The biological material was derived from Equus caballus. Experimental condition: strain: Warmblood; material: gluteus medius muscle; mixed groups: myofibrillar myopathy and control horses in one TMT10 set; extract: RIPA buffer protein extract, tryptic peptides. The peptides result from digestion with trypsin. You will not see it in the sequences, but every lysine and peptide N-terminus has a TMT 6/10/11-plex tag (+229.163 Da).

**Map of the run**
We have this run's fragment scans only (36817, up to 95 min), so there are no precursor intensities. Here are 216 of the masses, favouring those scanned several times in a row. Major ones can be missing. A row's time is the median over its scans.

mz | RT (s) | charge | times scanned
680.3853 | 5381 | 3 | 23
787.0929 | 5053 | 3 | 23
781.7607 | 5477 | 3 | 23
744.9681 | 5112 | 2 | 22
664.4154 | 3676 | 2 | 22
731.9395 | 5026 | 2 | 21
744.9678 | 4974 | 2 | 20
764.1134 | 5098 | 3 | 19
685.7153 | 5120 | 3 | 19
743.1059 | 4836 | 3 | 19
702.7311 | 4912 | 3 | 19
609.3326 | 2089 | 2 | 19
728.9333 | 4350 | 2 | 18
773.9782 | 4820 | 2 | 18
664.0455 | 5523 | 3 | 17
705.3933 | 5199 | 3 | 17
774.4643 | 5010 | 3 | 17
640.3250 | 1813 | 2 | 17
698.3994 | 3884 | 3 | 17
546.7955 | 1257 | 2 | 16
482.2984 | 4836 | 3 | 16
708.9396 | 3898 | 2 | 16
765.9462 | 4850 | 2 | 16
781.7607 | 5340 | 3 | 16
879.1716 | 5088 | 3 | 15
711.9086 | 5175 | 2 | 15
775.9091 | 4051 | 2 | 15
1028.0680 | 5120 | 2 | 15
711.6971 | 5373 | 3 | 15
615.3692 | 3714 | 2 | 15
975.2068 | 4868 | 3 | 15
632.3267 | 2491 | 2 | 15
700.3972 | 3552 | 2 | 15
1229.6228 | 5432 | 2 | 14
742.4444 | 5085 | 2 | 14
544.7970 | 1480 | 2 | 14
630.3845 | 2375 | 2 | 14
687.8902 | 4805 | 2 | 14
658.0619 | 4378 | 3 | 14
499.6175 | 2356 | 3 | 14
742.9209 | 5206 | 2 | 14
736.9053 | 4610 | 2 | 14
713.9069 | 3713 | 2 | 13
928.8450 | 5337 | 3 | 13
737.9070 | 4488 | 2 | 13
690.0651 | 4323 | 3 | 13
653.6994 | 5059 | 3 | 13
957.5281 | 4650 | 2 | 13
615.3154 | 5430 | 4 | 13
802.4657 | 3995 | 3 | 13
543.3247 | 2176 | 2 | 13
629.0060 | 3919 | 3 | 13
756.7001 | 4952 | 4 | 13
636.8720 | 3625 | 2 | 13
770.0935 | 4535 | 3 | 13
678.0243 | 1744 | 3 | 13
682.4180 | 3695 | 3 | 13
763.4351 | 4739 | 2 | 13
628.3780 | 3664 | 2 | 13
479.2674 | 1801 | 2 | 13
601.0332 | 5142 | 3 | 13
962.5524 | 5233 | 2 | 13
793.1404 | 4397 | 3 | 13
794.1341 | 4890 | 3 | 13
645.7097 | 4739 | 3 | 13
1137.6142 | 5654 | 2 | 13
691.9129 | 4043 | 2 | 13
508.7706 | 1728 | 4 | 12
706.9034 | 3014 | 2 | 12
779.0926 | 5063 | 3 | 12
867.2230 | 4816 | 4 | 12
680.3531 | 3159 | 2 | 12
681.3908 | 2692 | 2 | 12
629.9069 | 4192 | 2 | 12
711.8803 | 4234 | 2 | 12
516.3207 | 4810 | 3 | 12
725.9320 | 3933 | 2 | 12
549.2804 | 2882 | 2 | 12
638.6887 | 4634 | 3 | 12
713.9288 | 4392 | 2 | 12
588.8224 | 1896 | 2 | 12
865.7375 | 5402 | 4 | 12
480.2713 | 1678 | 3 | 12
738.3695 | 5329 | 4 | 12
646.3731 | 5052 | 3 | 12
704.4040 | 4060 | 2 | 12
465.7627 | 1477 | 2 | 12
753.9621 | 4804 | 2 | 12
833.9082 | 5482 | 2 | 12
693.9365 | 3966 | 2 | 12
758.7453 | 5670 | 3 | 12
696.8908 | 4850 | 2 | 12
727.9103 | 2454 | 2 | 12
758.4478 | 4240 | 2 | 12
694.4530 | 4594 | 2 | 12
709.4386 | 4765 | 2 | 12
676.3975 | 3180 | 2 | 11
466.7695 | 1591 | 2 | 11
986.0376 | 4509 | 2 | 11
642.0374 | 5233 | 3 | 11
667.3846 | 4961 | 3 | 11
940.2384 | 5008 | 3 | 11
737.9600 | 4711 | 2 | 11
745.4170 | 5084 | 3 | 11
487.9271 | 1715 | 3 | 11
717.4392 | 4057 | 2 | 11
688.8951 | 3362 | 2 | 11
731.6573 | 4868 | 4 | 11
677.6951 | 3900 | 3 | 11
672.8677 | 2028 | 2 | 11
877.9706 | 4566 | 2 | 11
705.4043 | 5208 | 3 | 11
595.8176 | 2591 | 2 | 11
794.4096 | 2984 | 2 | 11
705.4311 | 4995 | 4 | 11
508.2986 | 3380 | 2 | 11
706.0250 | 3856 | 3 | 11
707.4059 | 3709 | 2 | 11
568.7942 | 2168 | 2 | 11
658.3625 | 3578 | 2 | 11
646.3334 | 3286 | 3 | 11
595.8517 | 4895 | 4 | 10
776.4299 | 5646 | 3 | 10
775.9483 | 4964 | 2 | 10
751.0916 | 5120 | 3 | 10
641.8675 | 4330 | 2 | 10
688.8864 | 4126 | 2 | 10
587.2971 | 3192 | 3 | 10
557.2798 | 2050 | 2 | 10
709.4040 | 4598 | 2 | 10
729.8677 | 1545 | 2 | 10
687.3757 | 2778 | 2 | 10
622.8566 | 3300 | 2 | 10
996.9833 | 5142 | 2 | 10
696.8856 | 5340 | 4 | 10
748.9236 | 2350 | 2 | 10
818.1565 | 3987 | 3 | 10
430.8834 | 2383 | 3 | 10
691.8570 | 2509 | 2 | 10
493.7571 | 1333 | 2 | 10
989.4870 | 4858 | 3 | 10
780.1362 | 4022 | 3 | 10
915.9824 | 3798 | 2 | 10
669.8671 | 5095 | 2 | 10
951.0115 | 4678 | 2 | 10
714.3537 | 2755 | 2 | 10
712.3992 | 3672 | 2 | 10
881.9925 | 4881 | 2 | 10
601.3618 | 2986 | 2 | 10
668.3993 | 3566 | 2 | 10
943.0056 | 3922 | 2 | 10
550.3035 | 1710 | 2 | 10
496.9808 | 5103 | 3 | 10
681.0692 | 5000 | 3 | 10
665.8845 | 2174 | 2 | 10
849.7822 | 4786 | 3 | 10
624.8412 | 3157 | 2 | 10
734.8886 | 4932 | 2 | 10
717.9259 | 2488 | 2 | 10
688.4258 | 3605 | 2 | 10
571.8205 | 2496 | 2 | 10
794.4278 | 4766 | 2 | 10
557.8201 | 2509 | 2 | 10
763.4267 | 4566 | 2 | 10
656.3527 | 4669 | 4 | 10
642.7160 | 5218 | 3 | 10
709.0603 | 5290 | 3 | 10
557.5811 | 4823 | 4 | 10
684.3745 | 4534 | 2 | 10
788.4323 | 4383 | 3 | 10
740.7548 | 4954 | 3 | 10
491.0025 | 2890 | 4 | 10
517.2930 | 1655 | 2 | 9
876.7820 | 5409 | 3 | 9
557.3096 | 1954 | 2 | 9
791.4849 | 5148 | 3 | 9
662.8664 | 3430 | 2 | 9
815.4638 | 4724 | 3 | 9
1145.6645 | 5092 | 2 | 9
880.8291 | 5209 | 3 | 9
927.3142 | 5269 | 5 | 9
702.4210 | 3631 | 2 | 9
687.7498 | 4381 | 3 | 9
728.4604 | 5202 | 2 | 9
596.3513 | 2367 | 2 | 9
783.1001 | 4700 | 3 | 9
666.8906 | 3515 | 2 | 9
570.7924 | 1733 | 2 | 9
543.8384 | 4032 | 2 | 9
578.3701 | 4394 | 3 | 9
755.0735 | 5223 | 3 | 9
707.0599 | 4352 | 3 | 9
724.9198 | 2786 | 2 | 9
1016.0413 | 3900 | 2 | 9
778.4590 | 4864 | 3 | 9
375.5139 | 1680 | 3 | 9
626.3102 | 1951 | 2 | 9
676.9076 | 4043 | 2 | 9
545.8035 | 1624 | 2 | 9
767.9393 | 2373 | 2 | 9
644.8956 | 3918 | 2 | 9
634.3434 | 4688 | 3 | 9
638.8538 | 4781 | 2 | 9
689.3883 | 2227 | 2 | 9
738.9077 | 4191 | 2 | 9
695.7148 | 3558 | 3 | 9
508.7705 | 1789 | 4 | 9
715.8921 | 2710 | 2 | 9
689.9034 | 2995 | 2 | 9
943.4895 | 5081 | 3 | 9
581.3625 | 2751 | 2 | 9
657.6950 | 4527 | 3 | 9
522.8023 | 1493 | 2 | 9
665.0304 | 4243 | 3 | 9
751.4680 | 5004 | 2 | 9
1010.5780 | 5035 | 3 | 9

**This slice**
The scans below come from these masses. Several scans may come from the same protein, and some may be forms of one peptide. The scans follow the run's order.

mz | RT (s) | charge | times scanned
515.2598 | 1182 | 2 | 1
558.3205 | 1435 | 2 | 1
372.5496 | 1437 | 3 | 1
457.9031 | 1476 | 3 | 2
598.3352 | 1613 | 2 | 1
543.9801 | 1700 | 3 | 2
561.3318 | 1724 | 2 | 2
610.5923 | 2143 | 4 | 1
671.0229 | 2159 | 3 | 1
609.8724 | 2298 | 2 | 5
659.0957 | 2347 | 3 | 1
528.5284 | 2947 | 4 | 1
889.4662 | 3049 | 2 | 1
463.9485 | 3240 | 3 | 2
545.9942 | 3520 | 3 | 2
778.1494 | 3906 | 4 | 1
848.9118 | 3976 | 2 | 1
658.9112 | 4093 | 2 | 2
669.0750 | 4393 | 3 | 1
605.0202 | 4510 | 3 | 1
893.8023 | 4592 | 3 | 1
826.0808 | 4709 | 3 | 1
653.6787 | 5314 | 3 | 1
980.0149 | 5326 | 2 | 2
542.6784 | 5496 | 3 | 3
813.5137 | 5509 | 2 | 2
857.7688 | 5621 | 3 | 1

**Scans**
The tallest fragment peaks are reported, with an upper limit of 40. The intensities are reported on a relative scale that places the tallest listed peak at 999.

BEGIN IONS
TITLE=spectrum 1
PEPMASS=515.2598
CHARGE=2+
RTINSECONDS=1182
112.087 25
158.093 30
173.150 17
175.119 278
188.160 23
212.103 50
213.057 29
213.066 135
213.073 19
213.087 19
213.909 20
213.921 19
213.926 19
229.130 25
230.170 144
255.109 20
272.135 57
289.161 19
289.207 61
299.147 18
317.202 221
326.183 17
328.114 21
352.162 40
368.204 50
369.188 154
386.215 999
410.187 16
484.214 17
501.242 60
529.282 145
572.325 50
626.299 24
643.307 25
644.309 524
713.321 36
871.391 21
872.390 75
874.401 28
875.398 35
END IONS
Peptide: SPDDPNR [0.99]
Fragment matches: {"immonium R-NH3": 112.09, "y1-NH3": 158.09, "y1": 175.12, "internal PN": 212.10, "internal PD": 213.09, "intact tag": 230.17, "y2-NH3": 272.14, "y2": 289.16, "a1": 289.21, "b1": 317.20, "internal PDD": 328.11, "y3-H2O": 368.20, "y3-NH3": 369.19, "y3": 386.22, "y4-NH3": 484.21, "y4": 501.24, "b3": 529.28, "b4-H2O": 626.30, "b4": 644.31, "y6": 713.32}

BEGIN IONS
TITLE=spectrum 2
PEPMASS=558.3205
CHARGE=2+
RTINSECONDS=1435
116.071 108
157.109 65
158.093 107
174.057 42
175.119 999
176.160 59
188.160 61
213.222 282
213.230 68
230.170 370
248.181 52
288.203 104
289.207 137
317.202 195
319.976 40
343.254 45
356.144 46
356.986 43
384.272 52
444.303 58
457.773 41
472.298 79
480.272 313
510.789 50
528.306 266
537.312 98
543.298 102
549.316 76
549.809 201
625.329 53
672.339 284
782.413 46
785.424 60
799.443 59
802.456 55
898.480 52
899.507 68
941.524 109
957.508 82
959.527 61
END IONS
Peptide: SPEEIRR [0.50]; alternatively SPEELRR [0.50]
Mass alone cannot separate the I and L versions.
Fragment matches (top candidate): {"y1-H2O": 157.11, "y1-NH3": 158.09, "y1": 175.12, "intact tag": 230.17, "a1": 289.21, "b1": 317.20, "internal PEE": 356.14, "y3": 444.30, "b3": 543.30, "prec-H2O++": 549.32, "prec-NH3++": 549.81, "internal PEEIR": 625.33, "b4": 672.34, "y6-NH3": 782.41, "b5": 785.42, "y6": 799.44, "b6": 941.52}

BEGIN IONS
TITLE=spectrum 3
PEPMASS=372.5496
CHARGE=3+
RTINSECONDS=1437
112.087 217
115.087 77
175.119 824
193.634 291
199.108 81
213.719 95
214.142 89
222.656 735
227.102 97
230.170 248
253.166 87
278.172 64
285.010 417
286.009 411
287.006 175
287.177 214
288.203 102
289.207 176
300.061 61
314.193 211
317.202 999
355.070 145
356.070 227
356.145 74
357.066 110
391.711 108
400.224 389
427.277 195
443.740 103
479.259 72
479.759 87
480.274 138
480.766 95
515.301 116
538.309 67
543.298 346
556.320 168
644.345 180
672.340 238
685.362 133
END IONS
Peptide: SPEEIRR [0.50]; alternatively SPEELRR [0.50]
Mass alone cannot separate the I and L versions.
Fragment matches (top candidate): {"immonium R-NH3": 112.09, "y1": 175.12, "internal PE-CO": 199.11, "y3-NH3++": 214.14, "y3++": 222.66, "internal PE": 227.10, "intact tag": 230.17, "y4-H2O++": 278.17, "y4++": 287.18, "a1": 289.21, "y2-NH3": 314.19, "b1": 317.20, "internal PEE": 356.15, "y6-NH3++": 391.71, "y6++": 400.22, "y3-NH3": 427.28, "a3": 515.30, "b3": 543.30, "y4-NH3": 556.32, "a4": 644.35, "b4": 672.34, "y5-NH3": 685.36}

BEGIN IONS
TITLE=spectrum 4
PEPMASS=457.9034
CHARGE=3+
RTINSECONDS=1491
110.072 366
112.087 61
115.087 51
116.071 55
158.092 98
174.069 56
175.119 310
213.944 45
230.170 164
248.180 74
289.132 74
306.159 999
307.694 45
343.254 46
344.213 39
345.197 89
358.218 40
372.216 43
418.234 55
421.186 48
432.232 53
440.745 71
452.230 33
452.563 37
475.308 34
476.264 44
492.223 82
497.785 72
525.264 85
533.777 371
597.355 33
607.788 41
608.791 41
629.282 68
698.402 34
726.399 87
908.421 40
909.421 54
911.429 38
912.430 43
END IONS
Peptide: IDREHADMR [0.99]
Fragment matches: {"immonium H": 110.07, "immonium R-NH3": 112.09, "y1-NH3": 158.09, "y1": 175.12, "intact tag": 230.17, "y2-NH3": 289.13, "y2": 306.16, "b3++": 307.69, "b1": 343.25, "b4++": 372.22, "y3": 421.19, "b5-NH3++": 432.23, "b5++": 440.75, "prec-NH3+++": 452.23, "prec-NH3+++ isotope": 452.56, "b6++": 476.26, "y4": 492.22, "b7-NH3++": 525.26, "b7++": 533.78, "b3-NH3": 597.36, "y5": 629.28, "b4-NH3": 726.40}

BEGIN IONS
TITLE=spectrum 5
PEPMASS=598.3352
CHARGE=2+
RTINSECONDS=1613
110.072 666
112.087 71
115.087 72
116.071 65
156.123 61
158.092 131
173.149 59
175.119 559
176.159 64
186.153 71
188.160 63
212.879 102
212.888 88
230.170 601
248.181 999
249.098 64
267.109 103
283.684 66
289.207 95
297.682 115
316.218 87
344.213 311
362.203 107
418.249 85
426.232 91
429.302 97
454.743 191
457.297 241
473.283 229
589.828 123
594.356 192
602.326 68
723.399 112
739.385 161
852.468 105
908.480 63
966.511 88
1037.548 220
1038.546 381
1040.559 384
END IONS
Peptide: NLHEQGLR [0.99]
Fragment matches: {"immonium H": 110.07, "immonium R-NH3": 112.09, "y1-NH3": 158.09, "y1": 175.12, "intact tag": 230.17, "internal HE-H2O": 249.10, "internal HE": 267.11, "a1": 316.22, "b1": 344.21, "b4++": 362.20, "b5++": 426.23, "a2": 429.30, "b6++": 454.74, "b2": 457.30, "y4": 473.28, "prec-NH3++": 589.83, "b3": 594.36, "y5": 602.33, "b4": 723.40, "y6": 739.39, "y7": 852.47, "b6": 908.48}

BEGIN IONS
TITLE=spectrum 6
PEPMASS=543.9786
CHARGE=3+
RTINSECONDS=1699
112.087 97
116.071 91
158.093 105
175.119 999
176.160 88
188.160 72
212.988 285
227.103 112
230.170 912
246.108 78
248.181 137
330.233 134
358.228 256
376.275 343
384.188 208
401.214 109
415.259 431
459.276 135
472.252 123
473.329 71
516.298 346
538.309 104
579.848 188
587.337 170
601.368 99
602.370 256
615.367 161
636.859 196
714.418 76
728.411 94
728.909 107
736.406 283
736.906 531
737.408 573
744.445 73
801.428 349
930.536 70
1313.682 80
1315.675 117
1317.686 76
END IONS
Peptide: QTQVDKAPER [0.99]
Fragment matches: {"immonium R-NH3": 112.09, "y1-NH3": 158.09, "y1": 175.12, "internal PE": 227.10, "intact tag": 230.17, "a1": 330.23, "b1": 358.23, "y3-NH3": 384.19, "y3": 401.21, "y5++": 415.26, "b2": 459.28, "y4": 472.25, "prec-NH3+++": 538.31, "b6++": 579.85, "b3": 587.34, "b7++": 615.37, "y9++": 636.86, "b9++": 728.41, "b9++ isotope": 728.91, "b5": 801.43}

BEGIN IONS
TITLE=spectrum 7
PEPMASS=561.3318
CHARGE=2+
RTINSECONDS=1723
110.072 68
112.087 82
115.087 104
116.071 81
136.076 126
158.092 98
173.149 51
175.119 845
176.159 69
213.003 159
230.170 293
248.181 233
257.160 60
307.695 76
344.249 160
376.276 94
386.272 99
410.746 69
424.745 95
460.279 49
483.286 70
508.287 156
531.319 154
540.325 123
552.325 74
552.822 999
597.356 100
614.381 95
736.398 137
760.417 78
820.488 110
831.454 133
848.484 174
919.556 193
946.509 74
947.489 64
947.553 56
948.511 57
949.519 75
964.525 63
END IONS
Peptide: RVEYAVR [0.99]
Fragment matches: {"immonium R-NH3": 112.09, "immonium Y": 136.08, "y1-NH3": 158.09, "y1": 175.12, "intact tag": 230.17, "y2-NH3": 257.16, "b1": 386.27, "b5++": 424.75, "y4": 508.29, "prec-H2O++": 552.33, "prec-NH3++": 552.82, "b3-NH3": 597.36, "b3": 614.38, "y6": 736.40, "b4-NH3": 760.42, "a5": 820.49, "b5-NH3": 831.45, "b5": 848.48, "a6": 919.56, "b6": 947.55}

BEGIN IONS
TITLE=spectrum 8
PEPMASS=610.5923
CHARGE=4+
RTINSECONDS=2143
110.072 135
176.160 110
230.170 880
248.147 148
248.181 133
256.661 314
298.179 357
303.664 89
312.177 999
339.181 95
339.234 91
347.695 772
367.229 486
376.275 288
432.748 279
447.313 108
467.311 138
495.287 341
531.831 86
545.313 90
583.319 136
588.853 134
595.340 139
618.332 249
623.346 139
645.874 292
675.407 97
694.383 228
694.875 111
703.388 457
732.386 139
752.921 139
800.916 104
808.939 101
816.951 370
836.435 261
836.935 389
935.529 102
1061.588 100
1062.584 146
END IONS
Peptide: HQQALGAVDNNEEKAK [0.99]
Fragment matches: {"immonium H": 110.07, "intact tag": 230.17, "b2++": 248.15, "b3-NH3++": 303.66, "b3++": 312.18, "b4-NH3++": 339.18, "a1": 339.23, "b4++": 347.70, "b1": 367.23, "y1": 376.28, "b6++": 432.75, "y2": 447.31, "y4++": 467.31, "b2": 495.29, "y5++": 531.83, "y6++": 588.85, "b3": 623.35, "y7++": 645.87, "b4": 694.38, "y8-NH3++": 694.88, "y8++": 703.39, "y9++": 752.92, "y11++": 816.95, "b7": 935.53}

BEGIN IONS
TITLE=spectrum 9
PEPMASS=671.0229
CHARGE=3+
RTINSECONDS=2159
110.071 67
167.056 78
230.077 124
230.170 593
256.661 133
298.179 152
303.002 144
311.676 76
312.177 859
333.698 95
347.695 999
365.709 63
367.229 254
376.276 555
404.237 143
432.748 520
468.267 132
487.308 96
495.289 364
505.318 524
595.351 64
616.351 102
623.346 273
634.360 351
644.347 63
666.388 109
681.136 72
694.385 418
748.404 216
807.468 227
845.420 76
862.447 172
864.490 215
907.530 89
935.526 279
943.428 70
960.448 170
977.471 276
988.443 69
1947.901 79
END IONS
Against scan 8, the neutral mass is about 428.29 Da lighter. The peaks in common include scan 8's b2, b3, b3++, b4, b4++, b6++, b7 and y1.
Peptide: HQQALGAVDNNEEK [0.99]
Fragment matches: {"immonium H": 110.07, "internal DN": 230.08, "intact tag": 230.17, "b3++": 312.18, "b4++": 347.70, "b1": 367.23, "y1": 376.28, "b5++": 404.24, "b6++": 432.75, "b7++": 468.27, "y2-H2O": 487.31, "b2": 495.29, "y2": 505.32, "a3": 595.35, "y3-H2O": 616.35, "b3": 623.35, "y3": 634.36, "a4": 666.39, "b4": 694.39, "y4": 748.40, "b5": 807.47, "y5-NH3": 845.42, "y5": 862.45, "b6": 864.49, "a7": 907.53, "b7": 935.53, "y6-NH3": 960.45, "y6": 977.47}

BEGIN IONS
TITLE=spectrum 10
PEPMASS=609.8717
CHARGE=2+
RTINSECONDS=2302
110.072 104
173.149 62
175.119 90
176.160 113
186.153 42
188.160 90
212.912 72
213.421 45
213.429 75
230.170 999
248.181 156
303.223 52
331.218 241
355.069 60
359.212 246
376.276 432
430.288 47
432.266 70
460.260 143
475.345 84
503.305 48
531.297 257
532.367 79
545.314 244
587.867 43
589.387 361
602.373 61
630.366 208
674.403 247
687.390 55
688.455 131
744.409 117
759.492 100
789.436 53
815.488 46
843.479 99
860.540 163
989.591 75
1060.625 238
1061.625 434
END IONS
Peptide: ETAVGGVK [0.99]
Fragment matches: {"intact tag": 230.17, "a1": 331.22, "b1": 359.21, "y1": 376.28, "a2": 432.27, "b2": 460.26, "y2": 475.35, "a3": 503.31, "b3": 531.30, "y3": 532.37, "y4": 589.39, "a4": 602.37, "b4": 630.37, "b5": 687.39, "y5": 688.46, "b6": 744.41, "y6": 759.49, "a7": 815.49, "b7": 843.48, "y7": 860.54}

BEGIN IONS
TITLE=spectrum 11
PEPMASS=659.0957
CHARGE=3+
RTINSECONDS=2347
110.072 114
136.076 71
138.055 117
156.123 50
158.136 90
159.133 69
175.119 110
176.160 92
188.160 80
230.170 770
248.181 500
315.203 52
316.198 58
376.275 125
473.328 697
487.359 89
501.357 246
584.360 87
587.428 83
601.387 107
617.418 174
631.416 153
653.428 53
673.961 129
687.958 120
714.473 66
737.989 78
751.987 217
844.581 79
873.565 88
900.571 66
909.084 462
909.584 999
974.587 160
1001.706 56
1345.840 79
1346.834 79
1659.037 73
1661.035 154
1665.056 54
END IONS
Peptide: KGKPYIQPK [0.99]
Fragment matches: {"immonium Y": 136.08, "intact tag": 230.17, "y1": 376.28, "y2": 473.33, "b3++": 501.36, "y3-NH3": 584.36, "b1": 587.43, "y3": 601.39, "b5++": 631.42, "prec-NH3+++": 653.43, "b6++": 687.96, "y4": 714.47, "b7++": 751.99, "y6": 974.59, "b3": 1001.71}

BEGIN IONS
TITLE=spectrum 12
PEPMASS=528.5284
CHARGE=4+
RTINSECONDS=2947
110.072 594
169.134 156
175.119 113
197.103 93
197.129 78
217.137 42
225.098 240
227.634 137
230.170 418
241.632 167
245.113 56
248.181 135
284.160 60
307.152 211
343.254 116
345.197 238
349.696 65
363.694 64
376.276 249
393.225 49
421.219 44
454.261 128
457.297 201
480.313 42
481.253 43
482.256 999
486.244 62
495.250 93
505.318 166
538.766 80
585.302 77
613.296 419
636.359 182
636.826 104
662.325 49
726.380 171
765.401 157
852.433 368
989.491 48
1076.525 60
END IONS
Peptide: DHMLIPVSHSEMEK [0.99]
Fragment matches: {"immonium H": 110.07, "internal PV-CO": 169.13, "internal SH-CO": 197.10, "internal PV": 197.13, "internal SH": 225.10, "intact tag": 230.17, "b2++": 241.63, "internal PVS": 284.16, "b3++": 307.15, "b1": 345.20, "b4++": 363.69, "y1": 376.28, "internal PVSH": 421.22, "a2": 454.26, "b2": 482.26, "y6-H2O++": 486.24, "y6++": 495.25, "y2": 505.32, "y7++": 538.77, "a3": 585.30, "b3": 613.30, "y3": 636.36, "y9++": 636.83, "b4": 726.38, "y4": 765.40, "y5": 852.43, "y6": 989.49, "y7": 1076.53}

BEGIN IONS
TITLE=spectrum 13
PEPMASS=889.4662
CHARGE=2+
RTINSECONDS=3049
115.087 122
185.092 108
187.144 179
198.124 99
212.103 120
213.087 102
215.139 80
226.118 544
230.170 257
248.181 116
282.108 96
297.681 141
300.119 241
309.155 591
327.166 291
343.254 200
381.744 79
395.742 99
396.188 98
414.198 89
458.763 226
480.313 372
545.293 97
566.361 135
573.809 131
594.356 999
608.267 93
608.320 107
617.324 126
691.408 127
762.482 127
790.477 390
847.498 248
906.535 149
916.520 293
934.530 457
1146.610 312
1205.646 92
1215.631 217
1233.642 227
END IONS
Peptide: LHNPVGSPDSPQTIS [0.99]
Fragment matches: {"internal SP": 185.09, "internal TI-CO": 187.14, "internal PQ-CO": 198.12, "internal NP": 212.10, "internal PD": 213.09, "internal TI": 215.14, "internal PQ": 226.12, "intact tag": 230.17, "internal SPD-H2O": 282.11, "internal SPD": 300.12, "internal PQT-H2O": 309.16, "internal PQT": 327.17, "b1": 343.25, "internal SPQT": 414.20, "b7-H2O++": 458.76, "b2": 480.31, "y5": 545.29, "a3": 566.36, "b9++": 573.81, "b3": 594.36, "b10-H2O++": 608.32, "b10++": 617.32, "b4": 691.41, "a5": 762.48, "b5": 790.48, "b6": 847.50, "a7": 906.54, "b7-H2O": 916.52, "b7": 934.53, "b9": 1146.61, "a10": 1205.65, "b10-H2O": 1215.63, "b10": 1233.64}

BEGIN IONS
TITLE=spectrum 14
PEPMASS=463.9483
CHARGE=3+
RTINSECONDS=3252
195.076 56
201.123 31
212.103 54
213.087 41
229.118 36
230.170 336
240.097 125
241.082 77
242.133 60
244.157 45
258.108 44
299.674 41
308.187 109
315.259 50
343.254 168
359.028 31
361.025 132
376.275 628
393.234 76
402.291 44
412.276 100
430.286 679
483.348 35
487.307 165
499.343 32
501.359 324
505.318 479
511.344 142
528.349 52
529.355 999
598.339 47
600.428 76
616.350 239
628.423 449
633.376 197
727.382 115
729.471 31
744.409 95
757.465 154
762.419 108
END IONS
Peptide: LSVVEQEK [0.99]
Fragment matches: {"internal VE-CO": 201.12, "internal VE": 229.12, "intact tag": 230.17, "internal EQ-H2O": 240.10, "y2-H2O++": 244.16, "internal EQ": 258.11, "y3-H2O++": 308.19, "a1": 315.26, "b1": 343.25, "y1": 376.28, "a2": 402.29, "b2-H2O": 412.28, "b2": 430.29, "y2-H2O": 487.31, "a3": 501.36, "y2": 505.32, "b3-H2O": 511.34, "b3": 529.36, "a4": 600.43, "y3-NH3": 616.35, "b4": 628.42, "y3": 633.38, "a5": 729.47, "y4-H2O": 744.41, "b5": 757.47, "y4": 762.42}

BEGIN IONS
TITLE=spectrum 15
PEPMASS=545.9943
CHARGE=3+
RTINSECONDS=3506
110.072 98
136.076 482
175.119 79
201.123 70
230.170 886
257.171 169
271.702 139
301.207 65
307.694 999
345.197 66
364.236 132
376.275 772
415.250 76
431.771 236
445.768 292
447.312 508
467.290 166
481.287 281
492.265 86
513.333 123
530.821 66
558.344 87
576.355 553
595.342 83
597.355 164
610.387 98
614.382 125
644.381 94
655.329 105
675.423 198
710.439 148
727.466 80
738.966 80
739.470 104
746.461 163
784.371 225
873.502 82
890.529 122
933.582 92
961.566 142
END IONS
Peptide: RLDLYAVEAK [0.99]
Fragment matches: {"immonium Y": 136.08, "intact tag": 230.17, "b3++": 307.69, "b4++": 364.24, "y1": 376.28, "b5++": 445.77, "y2": 447.31, "b6++": 481.29, "b7++": 530.82, "y3-H2O": 558.34, "y3": 576.36, "b8++": 595.34, "b3-NH3": 597.36, "b3": 614.38, "y4": 675.42, "b4-NH3": 710.44, "b4": 727.47, "y5": 746.46, "b5-NH3": 873.50, "b5": 890.53, "a6": 933.58, "b6": 961.57}

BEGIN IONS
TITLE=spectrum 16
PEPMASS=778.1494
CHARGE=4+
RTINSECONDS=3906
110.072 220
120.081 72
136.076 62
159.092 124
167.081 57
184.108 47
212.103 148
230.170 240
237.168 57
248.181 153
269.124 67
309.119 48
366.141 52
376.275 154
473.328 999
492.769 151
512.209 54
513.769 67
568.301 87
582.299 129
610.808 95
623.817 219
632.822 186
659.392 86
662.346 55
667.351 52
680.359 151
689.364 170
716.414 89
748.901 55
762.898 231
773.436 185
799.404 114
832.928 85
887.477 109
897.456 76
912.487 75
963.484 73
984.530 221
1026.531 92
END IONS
Peptide: FNGGGHINHTIFWTNLSPNGGGEPK [0.99]
Fragment matches: {"immonium H": 110.07, "immonium F": 120.08, "immonium W": 159.09, "internal PN-CO": 184.11, "internal PN": 212.10, "intact tag": 230.17, "y2++": 237.17, "internal PNG": 269.12, "y1": 376.28, "y2": 473.33, "y8++": 492.77, "internal PNGGGE": 512.21, "b8++": 513.77, "b9++": 582.30, "b10-H2O++": 623.82, "b10++": 632.82, "y4": 659.39, "b5": 662.35, "b16+++": 680.36, "b11++": 689.36, "y5": 716.41, "b12++": 762.90, "y6": 773.44, "b6": 799.40, "y7": 887.48, "b14-H2O++": 897.46, "b7": 912.49, "b15++": 963.48, "y8": 984.53, "b8": 1026.53}

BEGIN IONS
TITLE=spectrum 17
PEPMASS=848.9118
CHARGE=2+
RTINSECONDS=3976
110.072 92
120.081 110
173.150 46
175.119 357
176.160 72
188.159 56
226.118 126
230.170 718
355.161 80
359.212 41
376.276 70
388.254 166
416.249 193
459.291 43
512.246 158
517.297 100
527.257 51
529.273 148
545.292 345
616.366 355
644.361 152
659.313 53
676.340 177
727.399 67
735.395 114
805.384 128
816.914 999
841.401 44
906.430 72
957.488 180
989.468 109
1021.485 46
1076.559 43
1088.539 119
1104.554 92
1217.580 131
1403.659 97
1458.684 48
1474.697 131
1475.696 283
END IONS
Peptide: WEVM(ox)TEFPQER [0.90]
Fragment matches: {"immonium F": 120.08, "y1": 175.12, "internal PQ": 226.12, "intact tag": 230.17, "internal PQE": 355.16, "a1": 388.25, "b1": 416.25, "y4-NH3": 512.25, "a2": 517.30, "y4": 529.27, "b2": 545.29, "a3": 616.37, "b3": 644.36, "y5-NH3": 659.31, "y5": 676.34, "b4-CH4SO": 727.40, "y6": 805.38, "prec-CH4SO++": 816.91, "y7": 906.43, "b6-CH4SO": 957.49, "y8-CH4SO": 989.47, "b6": 1021.49, "y9-CH4SO": 1088.54, "b7-CH4SO": 1104.55, "y10-CH4SO": 1217.58}

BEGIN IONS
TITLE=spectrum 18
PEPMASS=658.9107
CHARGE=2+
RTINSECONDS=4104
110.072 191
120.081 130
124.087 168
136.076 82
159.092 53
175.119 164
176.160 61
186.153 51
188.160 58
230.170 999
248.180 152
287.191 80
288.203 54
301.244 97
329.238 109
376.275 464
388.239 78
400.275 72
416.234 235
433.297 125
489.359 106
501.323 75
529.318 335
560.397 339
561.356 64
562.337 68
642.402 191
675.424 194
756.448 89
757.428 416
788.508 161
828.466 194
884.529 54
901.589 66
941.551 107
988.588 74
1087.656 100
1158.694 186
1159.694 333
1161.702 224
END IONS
Peptide: GELLDAIK [0.99]
Fragment matches: {"intact tag": 230.17, "b1": 287.19, "y1": 376.28, "a2": 388.24, "b2": 416.23, "y2": 489.36, "a3": 501.32, "b3": 529.32, "y3": 560.40, "b4": 642.40, "y4": 675.42, "b5": 757.43, "y5": 788.51, "b6": 828.47, "y6": 901.59, "b7": 941.55}

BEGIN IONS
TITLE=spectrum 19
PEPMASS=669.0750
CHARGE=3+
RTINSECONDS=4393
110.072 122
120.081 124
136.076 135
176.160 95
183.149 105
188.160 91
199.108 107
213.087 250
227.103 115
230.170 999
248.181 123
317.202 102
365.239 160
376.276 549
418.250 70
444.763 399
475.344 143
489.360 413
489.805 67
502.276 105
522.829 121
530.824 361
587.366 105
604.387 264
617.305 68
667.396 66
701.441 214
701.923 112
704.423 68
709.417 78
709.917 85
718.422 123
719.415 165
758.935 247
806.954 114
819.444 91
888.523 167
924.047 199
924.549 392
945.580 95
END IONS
Peptide: STIGKDLIDDLK [0.99]
Fragment matches: {"intact tag": 230.17, "b1": 317.20, "y1": 376.28, "b2": 418.25, "y2": 489.36, "b6++": 530.82, "b7++": 587.37, "y3": 604.39, "y4": 719.42, "b10++": 758.94}

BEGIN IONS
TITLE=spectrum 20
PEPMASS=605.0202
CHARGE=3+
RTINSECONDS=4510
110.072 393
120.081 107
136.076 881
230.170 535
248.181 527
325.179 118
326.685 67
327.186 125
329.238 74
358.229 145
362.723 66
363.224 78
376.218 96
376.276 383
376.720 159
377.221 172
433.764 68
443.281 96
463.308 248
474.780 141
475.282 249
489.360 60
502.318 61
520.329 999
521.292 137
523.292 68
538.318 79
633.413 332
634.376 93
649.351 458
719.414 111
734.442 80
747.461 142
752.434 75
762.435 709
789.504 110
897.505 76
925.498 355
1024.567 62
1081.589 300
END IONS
Peptide: QYQLYVGVLGSK [0.99]
Fragment matches: {"immonium Y": 136.08, "intact tag": 230.17, "b1": 358.23, "internal LYV": 376.22, "y1": 376.28, "y2": 463.31, "y3-H2O": 502.32, "y3": 520.33, "b2": 521.29, "y4": 633.41, "b3": 649.35, "y11-H2O++": 719.41, "a4": 734.44, "b4": 762.44, "y6": 789.50, "a5": 897.51, "b5": 925.50, "b6": 1024.57, "b7": 1081.59}

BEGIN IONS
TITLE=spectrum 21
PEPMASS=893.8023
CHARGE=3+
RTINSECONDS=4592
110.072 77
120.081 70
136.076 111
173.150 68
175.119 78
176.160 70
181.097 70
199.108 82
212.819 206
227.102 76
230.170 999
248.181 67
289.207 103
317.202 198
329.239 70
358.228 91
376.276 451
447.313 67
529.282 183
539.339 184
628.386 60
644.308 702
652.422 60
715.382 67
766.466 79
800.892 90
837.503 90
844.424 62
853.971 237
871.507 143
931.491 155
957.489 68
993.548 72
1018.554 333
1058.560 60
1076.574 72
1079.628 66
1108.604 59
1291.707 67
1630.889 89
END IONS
Against scan 1, this peptide measures about 1649.88 Da heavier. Shared peaks include scan 1's b1, b3 and b4.
Peptide: SPDDPNRYITPDELANLYK [0.99]
Fragment matches: {"immonium Y": 136.08, "internal TP-H2O": 181.10, "internal TP": 199.11, "intact tag": 230.17, "a1": 289.21, "b1": 317.20, "y1": 376.28, "b3": 529.28, "y2": 539.34, "b4": 644.31, "y3": 652.42, "y4": 766.47, "b12++": 800.89, "y5": 837.50, "y15++": 1018.55, "y7": 1079.63, "y9": 1291.71}

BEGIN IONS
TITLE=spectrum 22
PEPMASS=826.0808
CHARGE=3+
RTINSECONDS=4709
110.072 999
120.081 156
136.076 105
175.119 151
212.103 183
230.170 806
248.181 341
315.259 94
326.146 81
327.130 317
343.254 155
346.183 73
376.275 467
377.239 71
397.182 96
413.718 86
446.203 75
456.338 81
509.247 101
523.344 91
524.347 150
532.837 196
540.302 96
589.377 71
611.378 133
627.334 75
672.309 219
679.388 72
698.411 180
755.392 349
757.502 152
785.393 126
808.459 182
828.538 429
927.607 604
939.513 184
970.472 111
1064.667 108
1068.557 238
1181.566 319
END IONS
Peptide: FYSQAIELNPNNAIYYGNR [0.99]
Fragment matches: {"immonium F": 120.08, "immonium Y": 136.08, "y1": 175.12, "intact tag": 230.17, "internal NPN": 326.15, "y3": 346.18, "b1": 377.24, "internal PNNA": 397.18, "y4": 509.25, "b2": 540.30, "b3": 627.33, "y5": 672.31, "b4": 755.39, "y6": 785.39, "b6": 939.51, "y8": 970.47, "b7": 1068.56, "y10": 1181.57}

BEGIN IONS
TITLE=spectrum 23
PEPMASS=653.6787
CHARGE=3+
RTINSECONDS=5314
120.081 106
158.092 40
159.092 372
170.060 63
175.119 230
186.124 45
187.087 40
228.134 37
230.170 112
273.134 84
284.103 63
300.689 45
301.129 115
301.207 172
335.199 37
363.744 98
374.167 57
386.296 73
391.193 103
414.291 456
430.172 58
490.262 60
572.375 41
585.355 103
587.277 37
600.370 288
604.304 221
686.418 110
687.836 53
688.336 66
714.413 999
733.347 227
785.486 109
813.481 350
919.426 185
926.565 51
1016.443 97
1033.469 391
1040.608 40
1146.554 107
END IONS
Peptide: AIWNVINWENVSER [0.99]
Fragment matches: {"y1-NH3": 158.09, "immonium W": 159.09, "y1": 175.12, "internal IN": 228.13, "intact tag": 230.17, "internal WN-CO": 273.13, "internal WN": 301.13, "b1": 301.21, "y3-NH3": 374.17, "a2": 386.30, "y3": 391.19, "b2": 414.29, "internal NWE": 430.17, "y4": 490.26, "a3": 572.38, "y5-NH3": 587.28, "b3": 600.37, "y5": 604.30, "a4": 686.42, "b4": 714.41, "y6": 733.35, "a5": 785.49, "b5": 813.48, "y7": 919.43, "b6": 926.57, "y8-NH3": 1016.44, "y8": 1033.47, "b7": 1040.61, "y9": 1146.55}

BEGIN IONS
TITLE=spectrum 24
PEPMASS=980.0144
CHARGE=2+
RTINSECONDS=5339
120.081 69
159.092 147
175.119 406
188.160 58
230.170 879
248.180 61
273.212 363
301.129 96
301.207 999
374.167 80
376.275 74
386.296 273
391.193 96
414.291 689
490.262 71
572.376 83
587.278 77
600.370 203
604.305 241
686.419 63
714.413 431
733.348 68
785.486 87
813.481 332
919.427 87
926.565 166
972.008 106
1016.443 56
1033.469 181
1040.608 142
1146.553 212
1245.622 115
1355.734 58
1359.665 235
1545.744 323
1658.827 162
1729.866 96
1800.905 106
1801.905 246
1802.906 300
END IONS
Same neutral mass as scan 23, at another charge and at about the same time. Shared peaks include that scan's y1, y3, y4, y5, y6, y7, y8 and y9.
Peptide: AIWNVINWENVSER [0.99]
Fragment matches: {"immonium W": 159.09, "y1": 175.12, "intact tag": 230.17, "a1": 273.21, "internal WN": 301.13, "b1": 301.21, "y3-NH3": 374.17, "a2": 386.30, "y3": 391.19, "b2": 414.29, "y4": 490.26, "a3": 572.38, "y5-NH3": 587.28, "b3": 600.37, "y5": 604.31, "a4": 686.42, "b4": 714.41, "y6": 733.35, "a5": 785.49, "b5": 813.48, "y7": 919.43, "b6": 926.57, "y8-NH3": 1016.44, "y8": 1033.47, "b7": 1040.61, "y9": 1146.55, "y10": 1245.62, "b9": 1355.73, "y11": 1359.67, "y12": 1545.74, "y13": 1658.83}

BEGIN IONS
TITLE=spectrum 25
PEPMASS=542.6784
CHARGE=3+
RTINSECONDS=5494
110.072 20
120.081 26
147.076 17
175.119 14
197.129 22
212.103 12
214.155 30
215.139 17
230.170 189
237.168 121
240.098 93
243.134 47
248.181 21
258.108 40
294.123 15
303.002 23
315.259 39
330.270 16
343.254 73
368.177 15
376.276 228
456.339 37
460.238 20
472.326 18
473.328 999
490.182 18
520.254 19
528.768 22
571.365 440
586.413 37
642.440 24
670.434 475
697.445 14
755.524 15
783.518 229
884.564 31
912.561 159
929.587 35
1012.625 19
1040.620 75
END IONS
Peptide: ILDVLEQIPK [0.99]
Fragment matches: {"internal LE-CO": 215.14, "intact tag": 230.17, "y2++": 237.17, "internal EQ-H2O": 240.10, "internal LE": 243.13, "internal EQ": 258.11, "a1": 315.26, "b1": 343.25, "y1": 376.28, "b2": 456.34, "y2": 473.33, "b3": 571.37, "y3": 586.41, "a4": 642.44, "b4": 670.43, "y4-NH3": 697.45, "a5": 755.52, "b5": 783.52, "a6": 884.56, "b6": 912.56, "a7": 1012.63, "b7": 1040.62}

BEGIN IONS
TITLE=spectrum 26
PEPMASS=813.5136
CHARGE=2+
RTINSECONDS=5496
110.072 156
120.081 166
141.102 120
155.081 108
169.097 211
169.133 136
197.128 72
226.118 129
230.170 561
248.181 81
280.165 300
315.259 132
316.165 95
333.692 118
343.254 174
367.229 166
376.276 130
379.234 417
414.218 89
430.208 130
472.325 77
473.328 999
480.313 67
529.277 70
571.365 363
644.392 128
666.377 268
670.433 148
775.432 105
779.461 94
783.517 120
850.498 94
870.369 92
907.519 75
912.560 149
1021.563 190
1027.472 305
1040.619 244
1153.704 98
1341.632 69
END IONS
The same neutral mass as scan 25, at another charge and at about the same time. Shared peaks include that scan's b1, b3, b4, b5, b6, b7, y1 and y2.
Peptide: ILDVLEQIPK [0.99]
Fragment matches: {"intact tag": 230.17, "a1": 315.26, "b1": 343.25, "y1": 376.28, "y2": 473.33, "b3": 571.37, "b4": 670.43, "b5": 783.52, "b6": 912.56, "b7": 1040.62, "b8": 1153.70}

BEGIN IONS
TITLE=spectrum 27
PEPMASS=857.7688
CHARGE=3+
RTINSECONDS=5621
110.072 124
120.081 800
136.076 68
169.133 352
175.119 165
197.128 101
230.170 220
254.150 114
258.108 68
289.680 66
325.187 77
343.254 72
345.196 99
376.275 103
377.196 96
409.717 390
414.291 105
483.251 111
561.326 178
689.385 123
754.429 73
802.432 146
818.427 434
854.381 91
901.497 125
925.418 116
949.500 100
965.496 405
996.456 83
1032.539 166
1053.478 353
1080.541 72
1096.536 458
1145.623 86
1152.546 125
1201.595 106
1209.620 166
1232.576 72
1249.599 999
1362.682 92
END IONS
Peptide: LAM(ox)QEFMILPVGAANFSEAMR [0.99]
Fragment matches: {"immonium F": 120.08, "internal PV-CO": 169.13, "y1": 175.12, "internal PV": 197.13, "intact tag": 230.17, "internal PVG": 254.15, "internal QE": 258.11, "internal PVGA": 325.19, "b1": 343.25, "y3": 377.20, "b2": 414.29, "b3": 561.33, "b4": 689.39, "b5-CH4SO": 754.43, "b5": 818.43, "y7": 854.38, "b6-CH4SO": 901.50, "y8": 925.42, "b6": 965.50, "y9": 996.46, "b7-CH4SO": 1032.54, "y10": 1053.48, "b7": 1096.54, "b8-CH4SO": 1145.62, "y11": 1152.55, "b8": 1209.62, "y12-NH3": 1232.58, "y12": 1249.60, "y13": 1362.68}

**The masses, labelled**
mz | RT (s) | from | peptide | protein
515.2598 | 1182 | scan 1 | SPDDPNR | ENO1
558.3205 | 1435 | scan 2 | SPEEIRR (I or L uncertain) | ANXA4
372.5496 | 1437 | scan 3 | SPEEIRR (I or L uncertain) | ANXA4
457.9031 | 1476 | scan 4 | IDREHADMR | SCRN3
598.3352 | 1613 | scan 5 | NLHEQGLR | COL6A2
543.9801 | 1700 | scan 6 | QTQVDKAPER | SMTN
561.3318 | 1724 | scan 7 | RVEYAVR | PPP1R16A
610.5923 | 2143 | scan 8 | HQQALGAVDNNEEKAK | SCRN3
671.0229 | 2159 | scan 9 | HQQALGAVDNNEEK | SCRN3
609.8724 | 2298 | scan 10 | ETAVGGVK | BCAP31
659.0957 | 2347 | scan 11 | KGKPYIQPK | TMOD4
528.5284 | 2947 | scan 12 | DHMLIPVSHSEMEK | DDAH1
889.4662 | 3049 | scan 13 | LHNPVGSPDSPQTIS | SRA1
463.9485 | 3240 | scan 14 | LSVVEQEK | ENO1
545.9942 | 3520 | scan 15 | RLDLYAVEAK | NIT2
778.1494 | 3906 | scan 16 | FNGGGHINHTIFWTNLSPNGGGEPK | SOD2
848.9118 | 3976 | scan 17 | WEVM(ox)TEFPQER | KLHL41
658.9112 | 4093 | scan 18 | GELLDAIK | a variant or close relative of SOD2
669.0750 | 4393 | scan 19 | STIGKDLIDDLK | ANXA4
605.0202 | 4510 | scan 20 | QYQLYVGVLGSK | DDAH1
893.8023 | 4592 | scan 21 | SPDDPNRYITPDELANLYK | ENO1
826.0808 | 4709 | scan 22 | FYSQAIELNPNNAIYYGNR | PPP5C
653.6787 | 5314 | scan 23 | AIWNVINWENVSER | SOD2
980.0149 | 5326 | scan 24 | AIWNVINWENVSER | SOD2
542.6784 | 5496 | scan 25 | ILDVLEQIPK | NADH dehydrogenase [ubiquinone] 1 alpha subcomplex subunit 5 (K9KEN6)
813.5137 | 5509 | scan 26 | ILDVLEQIPK | NADH dehydrogenase [ubiquinone] 1 alpha subcomplex subunit 5 (K9KEN6)
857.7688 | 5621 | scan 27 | LAM(ox)QEFMILPVGAANFSEAMR | ENO1

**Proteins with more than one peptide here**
- Scans 1, 14, 21 and 27: 4 peptides of phosphopyruvate hydratase (ENO1, A0A3Q2IEM4). These scans cover residues 205-212, 286-306 and 386-404 of its 557 residues.
- Scans 2, 3 and 19: 2 peptides of Annexin (ANXA4, F6S9R7). These scans cover residues 60-71 and 119-125 of its 321 residues.
- Scans 4, 8 and 9: 3 peptides of Secernin 3 (SCRN3, A0A5F5PXV9). These scans cover residues 196-204 and 355-370 of its 423 residues.
- Scans 12 and 20: 2 peptides of Dimethylarginine dimethylaminohydrolase 1 (DDAH1, A0A3Q2GZF3). These scans cover residues 101-112 and 309-322 of its 340 residues.
- Scans 16, 18, 23 and 24: 3 peptides of Superoxide dismutase [Mn], mitochondrial (SOD2, Q9XS41) or of its close relatives.